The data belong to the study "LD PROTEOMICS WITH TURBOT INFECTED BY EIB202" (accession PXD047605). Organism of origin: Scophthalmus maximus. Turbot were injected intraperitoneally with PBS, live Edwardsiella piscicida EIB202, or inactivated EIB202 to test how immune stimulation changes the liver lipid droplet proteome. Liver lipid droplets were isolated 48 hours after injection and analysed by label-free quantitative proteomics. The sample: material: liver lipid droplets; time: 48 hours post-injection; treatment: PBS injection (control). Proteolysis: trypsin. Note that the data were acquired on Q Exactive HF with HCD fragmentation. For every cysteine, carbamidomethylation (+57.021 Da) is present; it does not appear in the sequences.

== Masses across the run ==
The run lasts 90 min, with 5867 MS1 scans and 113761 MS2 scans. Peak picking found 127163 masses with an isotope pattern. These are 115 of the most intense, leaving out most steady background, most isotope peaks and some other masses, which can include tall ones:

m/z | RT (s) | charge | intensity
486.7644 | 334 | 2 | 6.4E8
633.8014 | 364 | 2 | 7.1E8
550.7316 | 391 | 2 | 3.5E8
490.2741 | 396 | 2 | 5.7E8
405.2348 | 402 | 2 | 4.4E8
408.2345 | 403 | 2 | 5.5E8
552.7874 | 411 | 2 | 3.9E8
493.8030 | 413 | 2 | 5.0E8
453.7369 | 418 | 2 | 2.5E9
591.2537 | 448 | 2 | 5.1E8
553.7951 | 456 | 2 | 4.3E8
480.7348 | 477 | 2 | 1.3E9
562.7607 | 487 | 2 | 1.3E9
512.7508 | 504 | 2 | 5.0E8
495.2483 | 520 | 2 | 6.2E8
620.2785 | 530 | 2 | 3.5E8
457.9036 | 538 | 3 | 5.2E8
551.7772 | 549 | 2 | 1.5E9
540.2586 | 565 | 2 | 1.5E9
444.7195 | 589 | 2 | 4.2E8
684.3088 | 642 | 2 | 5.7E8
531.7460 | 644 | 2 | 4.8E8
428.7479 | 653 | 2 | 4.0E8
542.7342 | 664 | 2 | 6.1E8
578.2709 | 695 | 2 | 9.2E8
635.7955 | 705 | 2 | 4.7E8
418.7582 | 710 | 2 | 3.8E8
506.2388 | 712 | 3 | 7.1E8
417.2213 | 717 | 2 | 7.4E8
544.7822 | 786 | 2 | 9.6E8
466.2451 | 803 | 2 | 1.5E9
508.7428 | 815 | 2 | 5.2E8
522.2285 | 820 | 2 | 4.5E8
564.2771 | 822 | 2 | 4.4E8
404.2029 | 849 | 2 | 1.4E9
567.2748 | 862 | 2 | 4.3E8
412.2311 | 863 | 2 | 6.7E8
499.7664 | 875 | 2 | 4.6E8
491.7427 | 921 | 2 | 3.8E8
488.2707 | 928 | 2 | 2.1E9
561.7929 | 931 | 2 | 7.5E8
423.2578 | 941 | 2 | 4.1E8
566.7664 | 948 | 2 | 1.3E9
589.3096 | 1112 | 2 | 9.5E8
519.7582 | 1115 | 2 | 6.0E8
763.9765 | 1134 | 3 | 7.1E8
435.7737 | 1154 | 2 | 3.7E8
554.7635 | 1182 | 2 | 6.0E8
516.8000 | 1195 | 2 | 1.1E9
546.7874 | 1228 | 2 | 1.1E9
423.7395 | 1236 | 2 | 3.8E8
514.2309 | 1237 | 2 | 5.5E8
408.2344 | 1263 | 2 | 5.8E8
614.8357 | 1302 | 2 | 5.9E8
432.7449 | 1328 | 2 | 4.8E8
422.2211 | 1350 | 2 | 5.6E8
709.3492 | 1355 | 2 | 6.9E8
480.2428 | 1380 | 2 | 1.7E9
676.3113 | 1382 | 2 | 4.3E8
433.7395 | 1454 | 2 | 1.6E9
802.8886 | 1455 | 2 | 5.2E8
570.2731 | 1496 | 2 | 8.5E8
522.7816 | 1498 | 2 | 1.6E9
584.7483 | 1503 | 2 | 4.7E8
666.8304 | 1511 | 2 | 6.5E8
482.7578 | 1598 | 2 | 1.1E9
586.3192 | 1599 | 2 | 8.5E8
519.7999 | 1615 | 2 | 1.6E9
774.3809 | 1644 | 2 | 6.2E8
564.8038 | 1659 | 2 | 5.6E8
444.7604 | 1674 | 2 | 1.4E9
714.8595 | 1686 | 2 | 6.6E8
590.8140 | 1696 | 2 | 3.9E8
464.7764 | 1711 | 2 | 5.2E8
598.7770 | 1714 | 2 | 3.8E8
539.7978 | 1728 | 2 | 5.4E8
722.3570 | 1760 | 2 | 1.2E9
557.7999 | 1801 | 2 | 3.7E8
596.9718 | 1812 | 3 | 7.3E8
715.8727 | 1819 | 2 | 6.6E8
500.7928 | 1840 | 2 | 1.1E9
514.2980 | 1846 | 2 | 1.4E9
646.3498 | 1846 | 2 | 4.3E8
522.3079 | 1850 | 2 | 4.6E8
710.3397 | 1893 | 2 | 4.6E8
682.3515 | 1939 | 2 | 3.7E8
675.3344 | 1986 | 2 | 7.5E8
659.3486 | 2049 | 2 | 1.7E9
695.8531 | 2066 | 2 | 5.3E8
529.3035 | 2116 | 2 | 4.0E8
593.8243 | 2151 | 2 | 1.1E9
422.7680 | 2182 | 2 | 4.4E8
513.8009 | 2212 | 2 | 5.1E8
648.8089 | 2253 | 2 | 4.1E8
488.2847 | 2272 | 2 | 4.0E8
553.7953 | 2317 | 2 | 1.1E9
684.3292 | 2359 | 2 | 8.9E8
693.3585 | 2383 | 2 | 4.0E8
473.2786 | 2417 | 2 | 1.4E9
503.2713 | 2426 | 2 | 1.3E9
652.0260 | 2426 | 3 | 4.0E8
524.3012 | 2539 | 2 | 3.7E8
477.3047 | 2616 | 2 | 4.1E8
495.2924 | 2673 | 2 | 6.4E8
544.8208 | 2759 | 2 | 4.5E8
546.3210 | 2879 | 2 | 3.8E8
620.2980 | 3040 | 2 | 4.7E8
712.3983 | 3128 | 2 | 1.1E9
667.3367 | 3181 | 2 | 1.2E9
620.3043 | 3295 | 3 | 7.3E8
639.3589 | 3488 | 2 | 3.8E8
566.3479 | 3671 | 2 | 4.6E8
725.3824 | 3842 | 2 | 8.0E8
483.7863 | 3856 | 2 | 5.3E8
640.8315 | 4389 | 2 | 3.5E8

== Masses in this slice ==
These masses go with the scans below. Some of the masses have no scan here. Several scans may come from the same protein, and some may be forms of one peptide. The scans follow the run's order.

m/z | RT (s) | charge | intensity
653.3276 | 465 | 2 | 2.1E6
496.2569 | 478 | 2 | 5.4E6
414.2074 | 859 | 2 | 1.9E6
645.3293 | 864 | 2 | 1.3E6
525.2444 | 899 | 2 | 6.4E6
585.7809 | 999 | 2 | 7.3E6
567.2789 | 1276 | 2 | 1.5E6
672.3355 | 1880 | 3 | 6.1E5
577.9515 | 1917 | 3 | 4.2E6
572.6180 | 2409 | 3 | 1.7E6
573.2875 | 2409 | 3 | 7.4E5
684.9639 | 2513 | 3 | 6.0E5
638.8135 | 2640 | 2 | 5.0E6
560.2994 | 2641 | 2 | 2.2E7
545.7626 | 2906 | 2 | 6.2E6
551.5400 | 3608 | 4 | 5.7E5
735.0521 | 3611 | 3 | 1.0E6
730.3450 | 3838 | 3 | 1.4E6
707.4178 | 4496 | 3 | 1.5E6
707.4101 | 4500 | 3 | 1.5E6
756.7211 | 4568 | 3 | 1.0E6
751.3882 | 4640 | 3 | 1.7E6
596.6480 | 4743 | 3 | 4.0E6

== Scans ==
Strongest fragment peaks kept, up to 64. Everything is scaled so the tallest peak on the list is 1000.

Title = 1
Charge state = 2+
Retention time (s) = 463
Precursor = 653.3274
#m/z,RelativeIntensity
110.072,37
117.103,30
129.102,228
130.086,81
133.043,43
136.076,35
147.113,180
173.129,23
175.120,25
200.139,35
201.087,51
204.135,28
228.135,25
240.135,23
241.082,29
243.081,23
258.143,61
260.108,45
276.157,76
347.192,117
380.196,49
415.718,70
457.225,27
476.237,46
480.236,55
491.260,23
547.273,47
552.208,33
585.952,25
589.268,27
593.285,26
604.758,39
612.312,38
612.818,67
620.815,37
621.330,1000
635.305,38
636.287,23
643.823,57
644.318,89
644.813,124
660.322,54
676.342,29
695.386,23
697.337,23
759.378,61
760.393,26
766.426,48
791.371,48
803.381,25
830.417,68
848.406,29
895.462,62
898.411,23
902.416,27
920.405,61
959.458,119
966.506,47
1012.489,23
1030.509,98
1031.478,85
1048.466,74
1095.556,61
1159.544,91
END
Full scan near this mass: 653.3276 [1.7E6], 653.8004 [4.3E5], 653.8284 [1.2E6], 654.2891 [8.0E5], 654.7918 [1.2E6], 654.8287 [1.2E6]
Potential peptides:
1. RM(ox)EINVAEAEK | 99%
Source protein: PX domain-containing protein (F2P81_020971, A0A6A4S6P2)
Peak annotations: 621.330: precursor-CH4SO++, 129.102: y1-H2O, 147.113: y1, 644.813: precursor-NH3++, 959.458: b8, 347.192: y3, 1030.509: b9, 1159.544: b10, 644.318: precursor-H2O++, 130.086: y1-NH3, 276.157: y2, 415.718: b7++, 830.417: b7, 895.462: b8-CH4SO, 258.143: y2-H2O, 759.378: b6, 480.236: b8++, 660.322: b5, 380.196: b6++, 766.426: b7-CH4SO, 966.506: b9-CH4SO, 547.273: y5, 476.237: y4, 760.393: y7, 1012.489: b9-H2O, 695.386: b6-CH4SO

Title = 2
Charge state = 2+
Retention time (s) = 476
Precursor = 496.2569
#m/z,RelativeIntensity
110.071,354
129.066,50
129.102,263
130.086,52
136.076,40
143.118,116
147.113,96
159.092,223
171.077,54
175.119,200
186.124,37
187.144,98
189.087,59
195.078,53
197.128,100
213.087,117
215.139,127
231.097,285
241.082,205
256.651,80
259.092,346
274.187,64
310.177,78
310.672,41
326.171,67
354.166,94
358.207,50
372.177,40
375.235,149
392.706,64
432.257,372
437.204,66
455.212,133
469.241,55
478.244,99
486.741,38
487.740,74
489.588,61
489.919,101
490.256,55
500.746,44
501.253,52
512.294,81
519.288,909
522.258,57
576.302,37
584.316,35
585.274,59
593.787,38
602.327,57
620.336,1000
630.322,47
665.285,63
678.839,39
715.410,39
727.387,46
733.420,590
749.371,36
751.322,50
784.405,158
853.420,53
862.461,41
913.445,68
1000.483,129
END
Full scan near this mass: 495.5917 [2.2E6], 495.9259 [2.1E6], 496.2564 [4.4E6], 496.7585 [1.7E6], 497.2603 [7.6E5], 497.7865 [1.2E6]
Potential peptides:
1. EELTSGTVR | 99%
Source protein: PX domain-containing protein (F2P81_020971, A0A6A4S6P2)
Peak annotations: 620.336: y6, 519.288: y5, 733.420: y7, 432.257: y4, 259.092: b2, 231.097: a2, 241.082: b2-H2O, 175.119: y1, 375.235: y3, 455.212: b4-H2O, 215.139: internal LT, 197.128: internal LT-H2O, 187.144: internal LT-CO, 354.166: b3-H2O, 487.740: precursor-NH3++, 274.187: y2, 189.087: internal TS, 602.327: y6-H2O, 171.077: internal TS-H2O, 358.207: y3-NH3, 310.672: y6++, 862.461: y8, 372.177: b3, 715.410: y7-H2O

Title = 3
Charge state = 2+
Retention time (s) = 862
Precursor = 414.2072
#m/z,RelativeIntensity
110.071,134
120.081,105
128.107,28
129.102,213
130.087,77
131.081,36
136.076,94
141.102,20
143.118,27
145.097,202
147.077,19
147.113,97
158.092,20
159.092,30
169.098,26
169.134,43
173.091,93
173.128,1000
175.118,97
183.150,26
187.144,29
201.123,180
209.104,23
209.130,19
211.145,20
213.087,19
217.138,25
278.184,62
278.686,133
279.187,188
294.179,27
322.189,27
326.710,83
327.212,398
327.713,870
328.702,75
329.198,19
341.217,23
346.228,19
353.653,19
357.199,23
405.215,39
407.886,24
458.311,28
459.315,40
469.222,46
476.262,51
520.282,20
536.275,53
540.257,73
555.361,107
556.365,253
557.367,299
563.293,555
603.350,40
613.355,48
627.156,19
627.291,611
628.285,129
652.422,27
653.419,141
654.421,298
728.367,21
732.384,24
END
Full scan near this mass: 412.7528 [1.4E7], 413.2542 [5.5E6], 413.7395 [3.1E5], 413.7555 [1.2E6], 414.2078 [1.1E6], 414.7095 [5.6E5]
Potential peptides:
1. SLSAM(ox)FR | 80%
Source protein: PX domain-containing protein (F2P81_020971, A0A6A4S6P2), if the peptide is right
Peak annotations: 173.128: a2, 627.291: y5, 563.293: y5-CH4SO, 201.123: b2, 120.081: F immonium, 175.118: y1, 540.257: y4, 476.262: y4-CH4SO, 469.222: y3, 322.189: y2, 158.092: y1-NH3

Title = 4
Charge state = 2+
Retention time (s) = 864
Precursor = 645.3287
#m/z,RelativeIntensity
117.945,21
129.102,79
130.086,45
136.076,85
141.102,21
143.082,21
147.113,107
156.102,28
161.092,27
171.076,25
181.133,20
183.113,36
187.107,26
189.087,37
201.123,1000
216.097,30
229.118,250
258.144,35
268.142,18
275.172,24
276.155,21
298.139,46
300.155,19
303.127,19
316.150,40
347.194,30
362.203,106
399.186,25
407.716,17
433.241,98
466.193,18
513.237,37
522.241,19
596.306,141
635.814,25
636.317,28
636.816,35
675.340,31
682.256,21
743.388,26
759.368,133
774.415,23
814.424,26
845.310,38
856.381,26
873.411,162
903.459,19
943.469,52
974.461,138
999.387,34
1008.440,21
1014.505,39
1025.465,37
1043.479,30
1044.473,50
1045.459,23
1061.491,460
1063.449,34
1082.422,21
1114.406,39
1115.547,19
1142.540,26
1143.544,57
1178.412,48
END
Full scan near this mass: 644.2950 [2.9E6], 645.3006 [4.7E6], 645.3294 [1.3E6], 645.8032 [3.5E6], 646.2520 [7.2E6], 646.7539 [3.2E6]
Compared with scan 1, the neutral mass is about 16.00 Da lighter. Recurring here: that scan's y1, y2 and y3. Shifted by that mass, divided by the ion's charge: that scan's b6 to 743.388, b7 to 814.424, b7++ to 407.716, b8 to 943.469, b9 to 1014.505.
Potential peptides:
1. RMEINVAEAEK | 90%
Source protein: PX domain-containing protein (F2P81_020971, A0A6A4S6P2)
Peak annotations: 147.113: y1, 129.102: y1-H2O, 1143.544: b10, 943.469: b8, 130.086: y1-NH3, 1014.505: b9, 258.144: y2-H2O, 636.816: precursor-NH3++, 347.194: y3, 743.388: b6, 814.424: b7, 399.186: b3-H2O, 276.155: y2, 1115.547: y10-H2O, 407.716: b7++
Likely also present: DISTNYYASQK (2+), giving 229.118: b2, 275.172: y2, 316.150: b3, 362.203: y3, 433.241: y4, 596.306: y5, 759.368: y6, 873.411: y7, 974.461: y8, 1061.491: y9

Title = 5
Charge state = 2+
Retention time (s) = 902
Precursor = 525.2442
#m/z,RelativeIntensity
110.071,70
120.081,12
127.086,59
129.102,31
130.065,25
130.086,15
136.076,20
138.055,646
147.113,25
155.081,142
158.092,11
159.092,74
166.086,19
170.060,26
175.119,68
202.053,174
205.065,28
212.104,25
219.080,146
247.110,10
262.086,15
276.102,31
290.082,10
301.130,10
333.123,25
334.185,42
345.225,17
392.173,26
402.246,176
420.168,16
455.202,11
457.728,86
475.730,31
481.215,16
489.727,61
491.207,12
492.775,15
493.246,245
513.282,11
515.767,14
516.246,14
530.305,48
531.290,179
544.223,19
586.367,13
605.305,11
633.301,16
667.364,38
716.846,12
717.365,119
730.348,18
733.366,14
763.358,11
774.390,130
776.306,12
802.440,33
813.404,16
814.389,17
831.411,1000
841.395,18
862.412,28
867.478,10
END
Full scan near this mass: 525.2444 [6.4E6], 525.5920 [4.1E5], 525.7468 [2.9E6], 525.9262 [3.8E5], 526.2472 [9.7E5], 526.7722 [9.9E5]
Potential peptides:
1. AM(ox)GGWEGGIR | 99%
Source protein: PX domain-containing protein (F2P81_020971, A0A6A4S6P2)
Peak annotations: 831.411: y8, 493.246: precursor-CH4SO++, 531.290: y5, 402.246: y4, 219.080: b2, 155.081: b2-CH4SO, 774.390: y7, 717.365: y6, 457.728: y9-CH4SO++, 159.092: W immonium, 175.119: y1, 489.727: y9++, 276.102: b3, 205.065: internal M(ox)G, 212.104: b3-CH4SO, 333.123: b4, 345.225: y3, 814.389: y8-NH3, 481.215: y9-NH3++, 813.404: y8-H2O, 262.086: internal M(ox)GG, 455.202: b5-CH4SO, 513.282: y5-H2O, 158.092: y1-NH3, 301.130: internal GGW

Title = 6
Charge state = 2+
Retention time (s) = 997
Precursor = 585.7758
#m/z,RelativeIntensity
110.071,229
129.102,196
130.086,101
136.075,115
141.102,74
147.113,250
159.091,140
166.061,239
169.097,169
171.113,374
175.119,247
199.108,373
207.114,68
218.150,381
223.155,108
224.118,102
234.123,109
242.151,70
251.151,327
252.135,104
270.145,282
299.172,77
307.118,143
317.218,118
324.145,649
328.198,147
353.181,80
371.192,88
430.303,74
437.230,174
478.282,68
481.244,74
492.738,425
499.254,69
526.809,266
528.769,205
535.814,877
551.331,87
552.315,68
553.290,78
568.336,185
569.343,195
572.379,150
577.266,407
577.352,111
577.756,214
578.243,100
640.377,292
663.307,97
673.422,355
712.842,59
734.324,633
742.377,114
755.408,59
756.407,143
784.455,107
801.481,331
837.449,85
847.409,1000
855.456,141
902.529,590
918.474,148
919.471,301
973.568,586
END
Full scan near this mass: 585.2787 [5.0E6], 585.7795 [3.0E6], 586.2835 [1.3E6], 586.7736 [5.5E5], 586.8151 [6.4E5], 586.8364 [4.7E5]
Potential peptides:
1. WHLGVNCER | 99%
Source protein: PX domain-containing protein (F2P81_020971, A0A6A4S6P2)
Peak annotations: 847.409: y7, 324.145: b2, 734.324: y6, 492.738: y8++, 577.266: precursor-NH3++, 175.119: y1, 110.071: H immonium, 437.230: b3, 159.091: W immonium
Likely also present: TPATQTAALVAK (2+), giving 147.113: y1, 199.108: b2, 218.150: y2, 270.145: b3, 317.218: y3, 371.192: b4, 430.303: y4, 499.254: b5, 572.379: y6, 673.422: y7, 742.377: b8, 801.481: y8, 855.456: b9, 902.529: y9, 973.568: y10

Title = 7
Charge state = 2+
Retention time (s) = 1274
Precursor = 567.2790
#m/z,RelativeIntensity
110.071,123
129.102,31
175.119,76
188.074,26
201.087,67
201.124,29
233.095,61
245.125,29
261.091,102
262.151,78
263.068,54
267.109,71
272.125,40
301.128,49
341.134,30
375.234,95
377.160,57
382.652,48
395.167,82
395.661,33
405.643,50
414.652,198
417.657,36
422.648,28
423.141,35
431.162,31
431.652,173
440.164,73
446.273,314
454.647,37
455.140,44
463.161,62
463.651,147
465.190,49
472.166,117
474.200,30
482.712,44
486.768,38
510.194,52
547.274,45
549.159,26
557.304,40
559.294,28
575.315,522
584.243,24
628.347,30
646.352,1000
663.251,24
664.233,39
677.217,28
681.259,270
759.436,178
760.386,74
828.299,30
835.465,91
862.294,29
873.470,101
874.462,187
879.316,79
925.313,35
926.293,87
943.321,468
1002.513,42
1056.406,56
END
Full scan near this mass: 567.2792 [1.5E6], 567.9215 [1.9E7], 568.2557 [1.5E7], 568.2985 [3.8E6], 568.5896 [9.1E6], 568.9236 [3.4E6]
Potential peptides:
1. MEINVAEAEK | 99%
Source protein: PX domain-containing protein (F2P81_020971, A0A6A4S6P2)
Peak annotations: 261.091: b2, 873.470: y8, 760.386: y7, 233.095: a2, 547.274: y5, 1002.513: y9, 272.125: internal AEA, 129.102: y1-H2O

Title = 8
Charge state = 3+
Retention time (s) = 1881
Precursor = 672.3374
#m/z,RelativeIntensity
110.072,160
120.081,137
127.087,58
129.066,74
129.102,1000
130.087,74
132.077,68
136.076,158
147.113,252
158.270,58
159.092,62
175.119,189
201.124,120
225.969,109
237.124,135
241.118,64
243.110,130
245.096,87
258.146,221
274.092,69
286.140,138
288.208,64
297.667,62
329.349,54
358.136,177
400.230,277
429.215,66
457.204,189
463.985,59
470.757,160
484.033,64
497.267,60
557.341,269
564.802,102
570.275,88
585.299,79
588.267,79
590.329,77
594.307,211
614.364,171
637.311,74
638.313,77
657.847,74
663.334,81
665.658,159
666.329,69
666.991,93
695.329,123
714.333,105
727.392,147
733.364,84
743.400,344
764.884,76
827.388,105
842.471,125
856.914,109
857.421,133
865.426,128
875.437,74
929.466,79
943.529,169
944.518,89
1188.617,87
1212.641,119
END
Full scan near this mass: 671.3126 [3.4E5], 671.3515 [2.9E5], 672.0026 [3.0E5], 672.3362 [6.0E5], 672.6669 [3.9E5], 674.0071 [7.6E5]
Potential peptides:
1. NQDVIEQPM(ox)TVETLPQR as its M+1 isotope | 95%
Source protein: PX domain-containing protein (F2P81_020971, A0A6A4S6P2)
Peak annotations: 743.400: y6, 400.230: y3, 594.307: y10++, 457.204: b4, 175.119: y1, 358.136: b3, 614.364: y5, 943.529: y8, 243.110: b2, 842.471: y7, 827.388: b7, 585.299: y10-H2O++, 666.329: precursor-NH3+++

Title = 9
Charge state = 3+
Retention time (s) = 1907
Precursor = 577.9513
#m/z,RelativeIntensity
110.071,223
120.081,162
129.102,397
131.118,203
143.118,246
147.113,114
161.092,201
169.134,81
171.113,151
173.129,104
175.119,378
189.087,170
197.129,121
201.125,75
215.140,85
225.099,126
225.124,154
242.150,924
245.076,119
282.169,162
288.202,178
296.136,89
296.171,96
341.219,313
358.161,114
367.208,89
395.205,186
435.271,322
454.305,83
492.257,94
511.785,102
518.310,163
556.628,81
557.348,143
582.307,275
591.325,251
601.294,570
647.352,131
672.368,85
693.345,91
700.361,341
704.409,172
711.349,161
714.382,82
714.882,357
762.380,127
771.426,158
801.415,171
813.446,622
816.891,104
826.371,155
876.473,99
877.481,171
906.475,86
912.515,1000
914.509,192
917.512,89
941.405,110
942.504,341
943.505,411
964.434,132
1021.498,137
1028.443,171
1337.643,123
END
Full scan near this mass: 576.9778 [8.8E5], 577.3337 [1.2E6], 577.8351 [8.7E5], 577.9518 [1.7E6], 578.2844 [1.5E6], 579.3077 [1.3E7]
Potential peptides:
1. VASHPVLSDDEM(ox)FLR | 99%
Source protein: PX domain-containing protein (F2P81_020971, A0A6A4S6P2)
Peak annotations: 175.119: y1, 435.271: y3, 582.307: y4, 591.325: b6, 143.118: a2, 110.071: H immonium, 395.205: b4, 288.202: y2, 704.409: b7, 1028.443: y8, 518.310: y4-CH4SO, 120.081: F immonium, 711.349: y5, 826.371: y6, 171.113: b2, 1021.498: b10, 964.434: y8-CH4SO, 647.352: y5-CH4SO, 762.380: y6-CH4SO, 1337.643: y11, 941.405: y7, 816.891: y14++, 492.257: b5, 693.345: y5-H2O, 296.136: internal ASH, 367.208: a4, 906.475: b9

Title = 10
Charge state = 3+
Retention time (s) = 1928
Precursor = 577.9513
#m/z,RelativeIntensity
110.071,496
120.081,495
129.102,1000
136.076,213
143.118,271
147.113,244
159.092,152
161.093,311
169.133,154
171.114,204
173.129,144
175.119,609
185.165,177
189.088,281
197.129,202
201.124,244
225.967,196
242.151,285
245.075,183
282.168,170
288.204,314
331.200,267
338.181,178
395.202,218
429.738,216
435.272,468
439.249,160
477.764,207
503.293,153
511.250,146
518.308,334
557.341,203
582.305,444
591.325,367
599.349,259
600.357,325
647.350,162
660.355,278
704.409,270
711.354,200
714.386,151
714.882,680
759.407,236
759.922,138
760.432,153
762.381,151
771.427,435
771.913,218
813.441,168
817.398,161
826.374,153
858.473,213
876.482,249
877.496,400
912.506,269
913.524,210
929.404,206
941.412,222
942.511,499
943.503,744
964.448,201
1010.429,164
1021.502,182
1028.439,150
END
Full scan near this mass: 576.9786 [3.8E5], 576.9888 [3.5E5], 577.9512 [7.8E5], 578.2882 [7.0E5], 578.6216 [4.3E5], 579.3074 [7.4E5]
The same precursor as scan 9 and at about the same time. Recurring here: scan 9's y1, y2, y3, y4, y5, y6, y7 and y8.
Potential peptides:
1. VASHPVLSDDEM(ox)FLR | 99%
Source protein: PX domain-containing protein (F2P81_020971, A0A6A4S6P2)
Peak annotations: 175.119: y1, 110.071: H immonium, 120.081: F immonium, 435.272: y3, 582.305: y4, 591.325: b6, 518.308: y4-CH4SO, 288.204: y2, 143.118: a2, 704.409: b7, 941.412: y7, 395.202: b4, 171.114: b2, 711.354: y5, 1021.502: b10, 1010.429: y8-H2O, 647.350: y5-CH4SO, 826.374: y6, 762.381: y6-CH4SO, 1028.439: y8, 511.250: b10++

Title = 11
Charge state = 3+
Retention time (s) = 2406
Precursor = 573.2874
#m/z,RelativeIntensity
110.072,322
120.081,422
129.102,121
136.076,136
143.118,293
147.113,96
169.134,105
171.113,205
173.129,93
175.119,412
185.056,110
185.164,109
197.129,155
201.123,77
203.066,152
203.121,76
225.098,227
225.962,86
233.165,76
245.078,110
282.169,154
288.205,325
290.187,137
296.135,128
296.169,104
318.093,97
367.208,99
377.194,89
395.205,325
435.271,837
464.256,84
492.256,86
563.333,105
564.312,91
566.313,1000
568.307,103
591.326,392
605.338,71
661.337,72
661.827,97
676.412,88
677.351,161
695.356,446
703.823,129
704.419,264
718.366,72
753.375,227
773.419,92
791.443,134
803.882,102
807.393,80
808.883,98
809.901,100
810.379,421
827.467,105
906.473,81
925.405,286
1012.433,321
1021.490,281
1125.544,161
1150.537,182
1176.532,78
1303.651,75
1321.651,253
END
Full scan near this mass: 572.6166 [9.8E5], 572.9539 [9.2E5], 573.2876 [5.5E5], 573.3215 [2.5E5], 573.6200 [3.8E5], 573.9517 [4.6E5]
Potential peptides:
1. VASHPVLSDDEMFLR as its M+2 isotope | 99%
Source protein: PX domain-containing protein (F2P81_020971, A0A6A4S6P2)
Peak annotations: 566.313: y4, 435.271: y3, 695.356: y5, 120.081: F immonium, 810.379: y6, 175.119: y1, 591.326: b6, 395.205: b4, 288.205: y2, 110.072: H immonium, 1012.433: y8, 143.118: a2, 925.405: y7, 1021.490: b10, 704.419: b7, 1321.651: y11, 225.098: internal SH, 171.113: b2, 1150.537: b11, 677.351: y5-H2O, 1125.544: y9, 197.129: internal PV, 203.066: internal SD, 791.443: b8, 296.135: internal ASH, 185.056: internal SD-H2O, 245.078: internal DE, 169.134: internal PV-CO, 563.333: a6, 296.169: b6++, 367.208: a4, 808.883: y14++, 318.093: internal SDD, 173.129: internal LS-CO, 773.419: b8-H2O, 377.194: b4-H2O, 676.412: a7, 492.256: b5, 906.473: b9, 201.123: internal LS, 1303.651: y11-H2O, 661.337: y11++

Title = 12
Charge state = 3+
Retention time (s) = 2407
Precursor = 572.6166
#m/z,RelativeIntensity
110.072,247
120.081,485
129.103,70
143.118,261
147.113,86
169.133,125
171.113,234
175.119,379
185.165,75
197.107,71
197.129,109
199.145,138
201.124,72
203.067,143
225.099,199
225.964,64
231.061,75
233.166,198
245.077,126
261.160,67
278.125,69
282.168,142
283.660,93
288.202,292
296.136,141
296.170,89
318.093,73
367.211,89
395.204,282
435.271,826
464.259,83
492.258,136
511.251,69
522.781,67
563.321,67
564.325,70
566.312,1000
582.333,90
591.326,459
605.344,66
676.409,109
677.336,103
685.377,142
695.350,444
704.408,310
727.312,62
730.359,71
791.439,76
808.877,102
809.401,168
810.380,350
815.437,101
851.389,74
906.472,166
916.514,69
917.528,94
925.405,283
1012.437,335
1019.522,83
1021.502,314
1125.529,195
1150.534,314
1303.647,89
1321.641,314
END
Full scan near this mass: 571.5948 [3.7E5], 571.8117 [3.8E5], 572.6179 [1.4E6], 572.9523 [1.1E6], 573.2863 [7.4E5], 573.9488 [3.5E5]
Relative to scan 9, the neutral mass is about 16.00 Da lighter. The peaks in common include scan 9's b5, b6, b7, b9, b10, y1, y2 and y3. Shifted by that mass: scan 9's y4 to 566.312, y5 to 695.350, y6 to 810.380, y7 to 925.405, y8 to 1012.437.
Potential peptides:
1. VASHPVLSDDEMFLR | 99%
Source protein: PX domain-containing protein (F2P81_020971, A0A6A4S6P2)
Peak annotations: 566.312: y4, 435.271: y3, 120.081: F immonium, 591.326: b6, 695.350: y5, 175.119: y1, 810.380: y6, 1012.437: y8, 1321.641: y11, 1021.502: b10, 1150.534: b11, 704.408: b7, 288.202: y2, 925.405: y7, 395.204: b4, 143.118: a2, 110.072: H immonium, 171.113: b2, 225.099: internal SH, 233.166: internal FL-CO, 1125.529: y9, 906.472: b9, 203.067: internal SD, 296.136: internal ASH, 492.258: b5, 245.077: internal DE, 169.133: internal PV-CO, 197.129: internal PV, 676.409: a7, 677.336: y5-H2O, 808.877: y14++, 283.660: y4++, 296.170: b6++, 367.211: a4, 1303.647: y11-H2O, 464.259: a5, 791.439: b8, 231.061: internal DD, 318.093: internal SDD, 201.124: internal LS, 511.251: b10++, 278.125: internal ASH-H2O, 261.160: internal FL

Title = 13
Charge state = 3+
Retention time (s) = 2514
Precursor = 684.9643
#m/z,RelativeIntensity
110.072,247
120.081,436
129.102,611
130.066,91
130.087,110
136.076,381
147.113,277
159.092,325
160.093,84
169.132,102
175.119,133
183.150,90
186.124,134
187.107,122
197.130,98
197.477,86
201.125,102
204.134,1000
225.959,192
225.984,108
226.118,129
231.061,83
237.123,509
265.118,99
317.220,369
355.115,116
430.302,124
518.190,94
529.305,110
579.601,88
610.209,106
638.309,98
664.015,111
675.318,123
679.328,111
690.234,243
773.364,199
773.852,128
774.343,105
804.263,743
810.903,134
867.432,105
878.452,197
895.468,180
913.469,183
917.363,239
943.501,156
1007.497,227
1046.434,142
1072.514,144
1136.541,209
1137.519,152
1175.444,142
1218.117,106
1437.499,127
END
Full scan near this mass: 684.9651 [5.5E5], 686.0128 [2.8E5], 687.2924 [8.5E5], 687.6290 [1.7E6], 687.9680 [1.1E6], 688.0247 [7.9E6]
Potential peptides:
1. HGCYGDNLEEM(ox)DWIIGK | 99%
Source protein: PX domain-containing protein (F2P81_020971, A0A6A4S6P2)
Peak annotations: 204.134: y2, 804.263: b7, 129.102: y1-H2O, 136.076: Y immonium, 317.220: y3, 159.092: W immonium, 147.113: y1, 110.072: H immonium, 690.234: b6, 917.363: b8, 1007.497: y8, 1136.541: y9, 878.452: y7, 1175.444: b10, 186.124: y2-H2O, 1437.499: b12, 430.302: y4, 187.107: y2-NH3, 355.115: b3, 130.087: y1-NH3, 518.190: b4

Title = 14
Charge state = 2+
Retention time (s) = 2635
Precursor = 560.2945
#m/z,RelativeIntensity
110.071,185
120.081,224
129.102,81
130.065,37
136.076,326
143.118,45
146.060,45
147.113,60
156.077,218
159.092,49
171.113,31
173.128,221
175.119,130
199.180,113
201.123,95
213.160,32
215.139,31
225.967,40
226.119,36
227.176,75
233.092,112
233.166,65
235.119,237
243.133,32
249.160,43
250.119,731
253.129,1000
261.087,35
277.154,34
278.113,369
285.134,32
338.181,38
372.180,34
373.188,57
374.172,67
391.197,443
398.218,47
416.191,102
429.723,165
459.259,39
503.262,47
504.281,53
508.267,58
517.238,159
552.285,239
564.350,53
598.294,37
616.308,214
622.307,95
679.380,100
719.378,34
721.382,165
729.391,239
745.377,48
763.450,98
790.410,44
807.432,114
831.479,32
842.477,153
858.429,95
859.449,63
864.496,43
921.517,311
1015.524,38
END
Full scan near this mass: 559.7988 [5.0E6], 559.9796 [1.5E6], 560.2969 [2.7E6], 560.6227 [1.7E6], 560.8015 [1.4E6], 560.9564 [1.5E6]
Potential peptides:
1. NYLLVTYPH | 99%
Source protein: PX domain-containing protein (F2P81_020971, A0A6A4S6P2)
Peak annotations: 253.129: y2, 250.119: a2, 391.197: b3, 278.113: b2, 136.076: Y immonium, 729.391: y6, 235.119: y2-H2O, 173.128: internal VT-CO, 156.077: y1, 616.308: y5, 110.071: H immonium, 517.238: y4, 842.477: y7, 199.180: internal LL-CO, 416.191: y3, 201.123: internal VT, 227.176: internal LL, 374.172: b3-NH3, 373.188: b3-H2O, 504.281: b4, 249.160: internal YL-CO, 598.294: y5-H2O, 261.087: b2-NH3, 277.154: internal YL, 213.160: internal LV

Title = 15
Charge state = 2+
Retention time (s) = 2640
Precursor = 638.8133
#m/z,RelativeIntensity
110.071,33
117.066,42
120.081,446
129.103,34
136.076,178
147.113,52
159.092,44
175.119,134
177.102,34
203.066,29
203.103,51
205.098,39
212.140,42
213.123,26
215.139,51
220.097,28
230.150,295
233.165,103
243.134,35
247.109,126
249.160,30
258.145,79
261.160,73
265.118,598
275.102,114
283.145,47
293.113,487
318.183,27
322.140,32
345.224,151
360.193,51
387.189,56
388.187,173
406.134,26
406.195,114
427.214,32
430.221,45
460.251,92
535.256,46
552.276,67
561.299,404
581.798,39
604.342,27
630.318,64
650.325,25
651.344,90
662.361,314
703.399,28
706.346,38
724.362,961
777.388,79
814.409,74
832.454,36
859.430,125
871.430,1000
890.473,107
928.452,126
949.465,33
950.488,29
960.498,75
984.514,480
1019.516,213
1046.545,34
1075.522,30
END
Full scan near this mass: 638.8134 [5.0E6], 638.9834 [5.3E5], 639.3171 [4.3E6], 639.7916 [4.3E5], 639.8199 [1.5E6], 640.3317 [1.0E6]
Potential peptides:
1. EYLFYTDAVR | 99%
Source protein: PX domain-containing protein (F2P81_020971, A0A6A4S6P2)
Peak annotations: 871.430: y7, 724.362: y6, 265.118: a2, 293.113: b2, 984.514: y8, 120.081: F immonium, 561.299: y5, 136.076: Y immonium, 388.187: b3-H2O, 345.224: y3, 175.119: y1, 275.102: b2-H2O, 406.195: b3, 233.165: internal LF-CO, 460.251: y4, 261.160: internal LF, 387.189: internal TDAV, 535.256: b4-H2O, 706.346: y6-H2O, 427.214: y7-H2O++

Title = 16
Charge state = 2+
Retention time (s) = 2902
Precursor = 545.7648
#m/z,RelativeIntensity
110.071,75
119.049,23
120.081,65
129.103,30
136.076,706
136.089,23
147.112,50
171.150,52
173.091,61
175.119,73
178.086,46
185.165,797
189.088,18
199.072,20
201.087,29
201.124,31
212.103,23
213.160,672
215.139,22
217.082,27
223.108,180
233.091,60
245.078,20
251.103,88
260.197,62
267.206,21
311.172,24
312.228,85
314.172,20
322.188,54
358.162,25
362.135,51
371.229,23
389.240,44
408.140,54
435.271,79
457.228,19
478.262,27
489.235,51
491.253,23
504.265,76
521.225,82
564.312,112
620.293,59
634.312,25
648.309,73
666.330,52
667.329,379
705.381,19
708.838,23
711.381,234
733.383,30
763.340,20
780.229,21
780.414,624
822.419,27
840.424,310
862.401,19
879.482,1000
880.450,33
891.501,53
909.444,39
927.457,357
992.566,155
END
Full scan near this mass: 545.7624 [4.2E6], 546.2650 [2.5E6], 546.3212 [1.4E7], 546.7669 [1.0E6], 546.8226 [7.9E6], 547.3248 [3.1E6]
Potential peptides:
1. YSEFELFR | 99%
Source protein: PX domain-containing protein (F2P81_020971, A0A6A4S6P2)
Peak annotations: 136.076: Y immonium, 927.457: y7, 840.424: y6, 711.381: y5, 223.108: a2, 564.312: y4, 251.103: b2, 435.271: y3, 175.119: y1, 120.081: F immonium, 233.091: b2-H2O, 322.188: y2, 362.135: b3-H2O, 909.444: y7-H2O, 822.419: y6-H2O

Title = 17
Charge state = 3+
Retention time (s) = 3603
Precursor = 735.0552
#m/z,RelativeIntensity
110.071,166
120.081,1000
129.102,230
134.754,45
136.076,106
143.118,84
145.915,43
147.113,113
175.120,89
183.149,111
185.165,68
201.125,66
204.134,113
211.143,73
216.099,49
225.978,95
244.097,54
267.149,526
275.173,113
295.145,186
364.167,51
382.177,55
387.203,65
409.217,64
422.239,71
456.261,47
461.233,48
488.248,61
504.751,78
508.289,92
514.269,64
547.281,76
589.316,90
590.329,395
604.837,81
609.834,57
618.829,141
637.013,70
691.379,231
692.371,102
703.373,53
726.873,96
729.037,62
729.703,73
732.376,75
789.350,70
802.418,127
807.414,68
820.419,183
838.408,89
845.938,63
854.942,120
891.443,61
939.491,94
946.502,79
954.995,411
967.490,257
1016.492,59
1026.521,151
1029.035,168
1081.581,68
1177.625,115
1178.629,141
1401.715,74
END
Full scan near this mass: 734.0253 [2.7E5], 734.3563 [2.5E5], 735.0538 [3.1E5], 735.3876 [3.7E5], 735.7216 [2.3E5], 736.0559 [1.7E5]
Potential peptides:
1. FFSLAHVHSPLFETPAFAGK | 90%
Source protein: PX domain-containing protein (F2P81_020971, A0A6A4S6P2)
Peak annotations: 120.081: F immonium, 267.149: a2, 954.995: y18++, 590.329: y6, 967.490: y9, 691.379: y7, 129.102: y1-H2O, 295.145: b2, 820.419: y8, 1029.035: b19++, 110.071: H immonium, 1026.521: b9, 1178.629: y11 isotope, 618.829: b11++, 802.418: b7, 854.942: y16++, 1177.625: y11, 147.113: y1, 204.134: y2, 275.173: y3, 183.149: internal PL-CO, 692.371: b12++, 939.491: b8, 589.316: y11++, 946.502: y18-NH3++, 504.751: b9-H2O++, 1401.715: y13, 211.143: internal PL, 422.239: y4, 807.414: b14++, 201.125: internal SL, 387.203: internal PAFA, 409.217: internal SLAH, 845.938: y16-H2O++, 729.037: precursor-H2O+++, 891.443: b16++, 609.834: b11-H2O++, 382.177: b3, 364.167: b3-H2O, 461.233: b8-H2O++

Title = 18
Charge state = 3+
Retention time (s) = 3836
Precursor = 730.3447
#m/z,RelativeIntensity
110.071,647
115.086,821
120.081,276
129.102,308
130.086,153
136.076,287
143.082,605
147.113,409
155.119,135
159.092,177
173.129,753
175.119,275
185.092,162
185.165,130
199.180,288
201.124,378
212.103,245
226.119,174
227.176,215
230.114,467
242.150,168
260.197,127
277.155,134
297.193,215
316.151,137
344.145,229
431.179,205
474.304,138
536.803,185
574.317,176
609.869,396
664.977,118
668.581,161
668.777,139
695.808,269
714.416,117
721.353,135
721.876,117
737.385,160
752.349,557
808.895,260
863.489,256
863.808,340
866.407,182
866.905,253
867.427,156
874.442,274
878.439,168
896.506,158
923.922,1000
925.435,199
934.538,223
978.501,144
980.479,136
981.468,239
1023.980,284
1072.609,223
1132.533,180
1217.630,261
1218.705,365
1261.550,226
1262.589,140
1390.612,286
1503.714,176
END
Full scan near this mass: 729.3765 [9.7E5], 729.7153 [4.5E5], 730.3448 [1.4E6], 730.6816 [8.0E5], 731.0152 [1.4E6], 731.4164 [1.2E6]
Potential peptides:
1. AASIDDILEEEEHYADQLK | 99%
Source protein: PX domain-containing protein (F2P81_020971, A0A6A4S6P2)
Peak annotations: 923.922: y15++, 115.086: a2, 173.129: internal SI-CO, 110.071: H immonium, 143.082: b2, 752.349: y12++, 230.114: b3, 147.113: y1, 201.124: internal SI, 129.102: y1-H2O, 199.180: internal IL-CO, 136.076: Y immonium, 1390.612: y11, 1023.980: y17++, 874.442: y7, 695.808: y11++, 808.895: y13++, 866.905: y14++ isotope, 212.103: b3-H2O, 344.145: internal IDD, 227.176: internal IL, 431.179: internal SIDD, 866.407: y14++, 1132.533: y9, 574.317: y5, 242.150: internal QL, 737.385: y6, 130.086: y1-NH3, 316.151: internal SID, 260.197: y2

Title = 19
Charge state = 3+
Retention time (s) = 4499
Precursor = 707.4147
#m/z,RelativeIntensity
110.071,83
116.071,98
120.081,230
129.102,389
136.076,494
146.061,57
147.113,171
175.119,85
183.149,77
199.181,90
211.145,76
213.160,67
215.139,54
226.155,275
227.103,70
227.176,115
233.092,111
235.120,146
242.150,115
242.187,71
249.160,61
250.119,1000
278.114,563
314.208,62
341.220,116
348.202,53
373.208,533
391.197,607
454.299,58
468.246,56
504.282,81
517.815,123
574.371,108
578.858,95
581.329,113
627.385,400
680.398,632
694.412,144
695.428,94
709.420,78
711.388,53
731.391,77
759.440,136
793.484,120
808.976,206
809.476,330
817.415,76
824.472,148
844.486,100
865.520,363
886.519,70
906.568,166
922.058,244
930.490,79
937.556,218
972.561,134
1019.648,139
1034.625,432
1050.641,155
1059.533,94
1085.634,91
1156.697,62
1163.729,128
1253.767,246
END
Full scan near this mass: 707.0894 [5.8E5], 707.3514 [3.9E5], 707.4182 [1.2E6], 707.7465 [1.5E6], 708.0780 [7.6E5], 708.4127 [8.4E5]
Relative to scan 14, the neutral mass is about 1000.65 Da heavier. The peaks in common include scan 14's b2, b3 and b4. Moved by the same mass: scan 14's y2 to 1253.767 (y11 here).
Potential peptides:
1. NYLLVTYPHIIIPPLPEK | 90%
Source protein: PX domain-containing protein (F2P81_020971, A0A6A4S6P2)
Peak annotations: 250.119: a2, 680.398: y6, 391.197: b3, 278.114: b2, 373.208: y3, 136.076: Y immonium, 627.385: y11++, 129.102: y1-H2O, 865.520: y15++, 809.476: y14++ isotope, 1253.767: y11, 922.058: y16++, 808.976: y14++, 147.113: y1, 906.568: y8, 235.120: internal PH, 1019.648: y9, 759.440: y13++, 793.484: y7, 227.176: internal LL, 574.371: internal PHIII, 578.858: y10++, 199.181: internal LL-CO, 110.071: H immonium, 504.282: b4, 183.149: internal IP-CO, 211.145: internal IP, 227.103: internal PE, 213.160: internal LV, 314.208: internal LVT, 348.202: internal PHI

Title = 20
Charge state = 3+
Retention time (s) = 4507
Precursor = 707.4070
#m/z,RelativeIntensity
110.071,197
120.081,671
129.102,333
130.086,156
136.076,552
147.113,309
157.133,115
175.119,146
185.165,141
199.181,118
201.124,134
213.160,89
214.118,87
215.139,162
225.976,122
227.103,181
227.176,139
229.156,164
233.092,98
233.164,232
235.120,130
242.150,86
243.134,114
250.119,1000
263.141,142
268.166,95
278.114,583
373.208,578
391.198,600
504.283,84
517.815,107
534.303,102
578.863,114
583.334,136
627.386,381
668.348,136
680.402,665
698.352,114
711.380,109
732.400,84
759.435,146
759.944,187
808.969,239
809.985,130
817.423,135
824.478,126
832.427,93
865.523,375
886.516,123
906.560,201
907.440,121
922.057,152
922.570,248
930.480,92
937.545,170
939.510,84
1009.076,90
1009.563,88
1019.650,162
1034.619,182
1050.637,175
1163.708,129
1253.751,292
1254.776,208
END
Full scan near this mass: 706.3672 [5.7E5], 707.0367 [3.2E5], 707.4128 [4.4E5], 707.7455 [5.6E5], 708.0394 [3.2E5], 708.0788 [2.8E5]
Same precursor as scan 19 and at about the same time. The peaks in common include scan 19's y9, y10++, y11, y11++, y13++, y14++, y15++ and y16++.
Potential peptides:
1. NYLLVTYPHIIIPPLPEK | 99%
Source protein: PX domain-containing protein (F2P81_020971, A0A6A4S6P2)
Peak annotations: 250.119: a2, 680.402: y6, 391.198: b3, 278.114: b2, 373.208: y3, 136.076: Y immonium, 627.386: y11++, 865.523: y15++, 129.102: y1-H2O, 147.113: y1, 1253.751: y11, 808.969: y14++, 906.560: y8, 110.071: H immonium, 227.103: internal PE, 1019.650: y9, 130.086: y1-NH3, 922.057: y16++, 759.435: y13++, 185.165: internal LV-CO, 227.176: internal LL, 583.334: y5, 201.124: internal VT, 235.120: internal PH, 199.181: internal LL-CO, 578.863: y10++, 213.160: internal LV, 504.283: b4

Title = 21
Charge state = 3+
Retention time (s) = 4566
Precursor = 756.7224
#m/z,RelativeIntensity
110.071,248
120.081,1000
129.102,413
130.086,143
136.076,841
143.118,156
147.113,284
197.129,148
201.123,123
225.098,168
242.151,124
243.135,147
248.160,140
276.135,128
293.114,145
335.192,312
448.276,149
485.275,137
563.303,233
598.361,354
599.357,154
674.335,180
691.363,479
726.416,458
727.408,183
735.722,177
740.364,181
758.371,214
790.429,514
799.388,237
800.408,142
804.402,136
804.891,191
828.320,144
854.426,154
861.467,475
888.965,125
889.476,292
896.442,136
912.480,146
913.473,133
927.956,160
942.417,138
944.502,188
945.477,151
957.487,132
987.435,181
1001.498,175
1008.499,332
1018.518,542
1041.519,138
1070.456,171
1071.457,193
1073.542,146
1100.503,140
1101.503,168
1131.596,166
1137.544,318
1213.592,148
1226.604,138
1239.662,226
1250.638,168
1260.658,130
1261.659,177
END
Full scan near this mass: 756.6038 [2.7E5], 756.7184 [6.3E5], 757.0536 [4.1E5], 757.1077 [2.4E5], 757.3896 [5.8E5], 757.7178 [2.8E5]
Potential peptides:
1. KQDLIQYELEM(ox)AVQDLSTK | 99%
Source protein: PX domain-containing protein (F2P81_020971, A0A6A4S6P2)
Peak annotations: 120.081: b2-H2O++, 136.076: Y immonium, 1018.518: b8, 790.429: y7, 691.363: y6, 861.467: y8, 726.416: b6, 129.102: y1-H2O, 598.361: b5, 1008.499: y9, 1137.544: y10, 335.192: y3, 889.476: b7, 147.113: y1, 563.303: y5, 944.502: y9-CH4SO, 674.335: y6-NH3, 1261.659: b10 isotope, 1001.498: b8-NH3, 1250.638: y11, 1131.596: b9, 448.276: y4, 243.135: internal EL, 1073.542: y10-CH4SO, 293.114: internal YE, 130.086: y1-NH3, 248.160: y2, 485.275: b4, 1260.658: b10, 242.151: internal IQ, 201.123: internal LS

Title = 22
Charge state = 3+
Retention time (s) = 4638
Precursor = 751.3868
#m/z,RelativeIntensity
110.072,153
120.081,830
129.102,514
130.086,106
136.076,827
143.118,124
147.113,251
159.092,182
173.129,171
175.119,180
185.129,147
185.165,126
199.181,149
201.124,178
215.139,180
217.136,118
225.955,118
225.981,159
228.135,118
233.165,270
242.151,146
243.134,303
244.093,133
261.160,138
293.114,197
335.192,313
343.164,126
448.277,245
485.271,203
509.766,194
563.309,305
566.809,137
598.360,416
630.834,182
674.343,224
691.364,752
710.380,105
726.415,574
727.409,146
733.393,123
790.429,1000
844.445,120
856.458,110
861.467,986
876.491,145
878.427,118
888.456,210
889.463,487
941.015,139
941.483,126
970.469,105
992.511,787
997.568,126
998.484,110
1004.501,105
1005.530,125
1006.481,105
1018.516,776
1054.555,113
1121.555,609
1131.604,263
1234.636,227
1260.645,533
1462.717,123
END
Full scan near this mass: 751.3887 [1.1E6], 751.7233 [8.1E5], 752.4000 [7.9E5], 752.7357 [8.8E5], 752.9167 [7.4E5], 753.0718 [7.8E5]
Compared with scan 21, the neutral mass is about 16.01 Da lighter. The peaks in common include scan 21's b10, y1, y3, y4, y5, y6, y7 and y8. Shifted by that mass: scan 21's y9 to 992.511, y10 to 1121.555, y11 to 1234.636.
Potential peptides:
1. KQDLIQYELEMAVQDLSTK | 99%
Source protein: PX domain-containing protein (F2P81_020971, A0A6A4S6P2)
Peak annotations: 790.429: y7, 861.467: y8, 120.081: b2-H2O++, 136.076: Y immonium, 992.511: y9, 1018.516: b8, 691.364: y6, 1121.555: y10, 726.415: b6, 1260.645: b10, 129.102: y1-H2O, 889.463: b7, 598.360: b5, 335.192: y3, 563.309: y5, 243.134: internal EL, 1131.604: b9, 147.113: y1, 448.277: y4, 1234.636: y11, 674.343: y6-NH3, 485.271: b4, 293.114: internal YE, 509.766: b8++, 159.092: y3-H2O++, 630.834: b10++, 215.139: internal EL-CO, 201.124: internal LS, 173.129: internal LS-CO, 242.151: internal IQ, 244.093: internal QD, 343.164: internal VQD, 1462.717: b12, 844.445: y8-NH3, 228.135: internal VQ, 130.086: y1-NH3

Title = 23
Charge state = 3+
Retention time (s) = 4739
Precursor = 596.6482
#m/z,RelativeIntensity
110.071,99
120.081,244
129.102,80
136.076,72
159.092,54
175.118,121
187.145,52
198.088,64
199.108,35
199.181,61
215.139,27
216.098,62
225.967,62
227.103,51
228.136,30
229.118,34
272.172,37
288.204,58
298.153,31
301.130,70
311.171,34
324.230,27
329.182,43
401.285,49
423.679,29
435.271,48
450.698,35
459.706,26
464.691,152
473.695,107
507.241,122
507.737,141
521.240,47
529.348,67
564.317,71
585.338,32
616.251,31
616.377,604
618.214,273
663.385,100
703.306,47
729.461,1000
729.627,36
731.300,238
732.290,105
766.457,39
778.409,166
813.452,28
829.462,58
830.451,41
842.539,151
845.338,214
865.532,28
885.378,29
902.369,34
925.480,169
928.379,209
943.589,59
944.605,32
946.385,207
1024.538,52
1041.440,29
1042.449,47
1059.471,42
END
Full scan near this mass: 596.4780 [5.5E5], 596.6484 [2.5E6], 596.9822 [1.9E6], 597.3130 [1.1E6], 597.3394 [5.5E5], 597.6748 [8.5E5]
Potential peptides:
1. HYSDDLNTIISQLLR | 99%
Source protein: PX domain-containing protein (F2P81_020971, A0A6A4S6P2)
Peak annotations: 729.461: y6, 616.377: y5, 618.214: b5, 731.300: b6, 845.338: b7, 928.379: b8-H2O, 946.385: b8, 464.691: b8-H2O++, 842.539: y7, 175.118: y1, 473.695: b8++, 110.071: H immonium, 136.076: Y immonium, 301.130: b2, 529.348: y4, 198.088: internal NT-H2O, 216.098: internal NT, 943.589: y8, 288.204: y2, 187.145: internal TI-CO, 401.285: y3, 703.306: a6, 521.240: b9-H2O++, 1042.449: b9-NH3, 329.182: internal LNT, 1059.471: b9, 229.118: internal DL, 311.171: internal LNT-H2O, 215.139: internal TI
Likely also present: WKPLLQVFDVEFLR (3+), giving 435.271: y3, 663.385: y5, 766.457: b6, 778.409: y6, 865.532: b7, 925.480: y7, 1024.538: y8

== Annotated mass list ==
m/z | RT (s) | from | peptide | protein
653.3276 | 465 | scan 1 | RM(ox)EINVAEAEK | PX domain-containing protein (A0A6A4S6P2)
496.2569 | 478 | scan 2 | EELTSGTVR | PX domain-containing protein (A0A6A4S6P2)
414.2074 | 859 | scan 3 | SLSAM(ox)FR (uncertain) | PX domain-containing protein (A0A6A4S6P2), if the peptide is right
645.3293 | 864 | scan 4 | RMEINVAEAEK | PX domain-containing protein (A0A6A4S6P2)
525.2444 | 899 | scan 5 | AM(ox)GGWEGGIR | PX domain-containing protein (A0A6A4S6P2)
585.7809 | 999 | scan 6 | WHLGVNCER | PX domain-containing protein (A0A6A4S6P2)
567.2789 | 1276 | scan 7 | MEINVAEAEK | PX domain-containing protein (A0A6A4S6P2)
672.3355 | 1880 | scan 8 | NQDVIEQPM(ox)TVETLPQR as its M+1 isotope | PX domain-containing protein (A0A6A4S6P2)
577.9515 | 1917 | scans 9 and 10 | VASHPVLSDDEM(ox)FLR | PX domain-containing protein (A0A6A4S6P2)
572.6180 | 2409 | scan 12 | VASHPVLSDDEMFLR | PX domain-containing protein (A0A6A4S6P2)
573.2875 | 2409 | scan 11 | VASHPVLSDDEMFLR as its M+2 isotope | PX domain-containing protein (A0A6A4S6P2)
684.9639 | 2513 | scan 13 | HGCYGDNLEEM(ox)DWIIGK | PX domain-containing protein (A0A6A4S6P2)
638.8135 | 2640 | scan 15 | EYLFYTDAVR | PX domain-containing protein (A0A6A4S6P2)
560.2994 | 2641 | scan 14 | NYLLVTYPH | PX domain-containing protein (A0A6A4S6P2)
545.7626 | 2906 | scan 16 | YSEFELFR | PX domain-containing protein (A0A6A4S6P2)
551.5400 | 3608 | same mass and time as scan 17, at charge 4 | FFSLAHVHSPLFETPAFAGK | PX domain-containing protein (A0A6A4S6P2)
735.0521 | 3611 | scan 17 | FFSLAHVHSPLFETPAFAGK | PX domain-containing protein (A0A6A4S6P2)
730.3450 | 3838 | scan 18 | AASIDDILEEEEHYADQLK | PX domain-containing protein (A0A6A4S6P2)
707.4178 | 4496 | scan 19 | NYLLVTYPHIIIPPLPEK | PX domain-containing protein (A0A6A4S6P2)
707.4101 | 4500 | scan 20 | NYLLVTYPHIIIPPLPEK | PX domain-containing protein (A0A6A4S6P2)
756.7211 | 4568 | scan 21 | KQDLIQYELEM(ox)AVQDLSTK | PX domain-containing protein (A0A6A4S6P2)
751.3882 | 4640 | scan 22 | KQDLIQYELEMAVQDLSTK | PX domain-containing protein (A0A6A4S6P2)
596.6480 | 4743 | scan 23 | HYSDDLNTIISQLLR | PX domain-containing protein (A0A6A4S6P2)

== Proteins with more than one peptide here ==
- Scans 1, 2, 4, 5, 6, 7, 8, 9, 10, 11, 12, 13, 14, 15, 16, 17, 18, 19, 20, 21, 22 and 23: 16 peptides of PX domain-containing protein (F2P81_020971, A0A6A4S6P2). These scans cover residues 115-125, 167-192, 225-239, 285-299, 344-372, 377-395, 400-408, 743-751, 855-871, 891-910, 913-929 and 977-986 of its 1197 residues. Scan 3 may belong here too.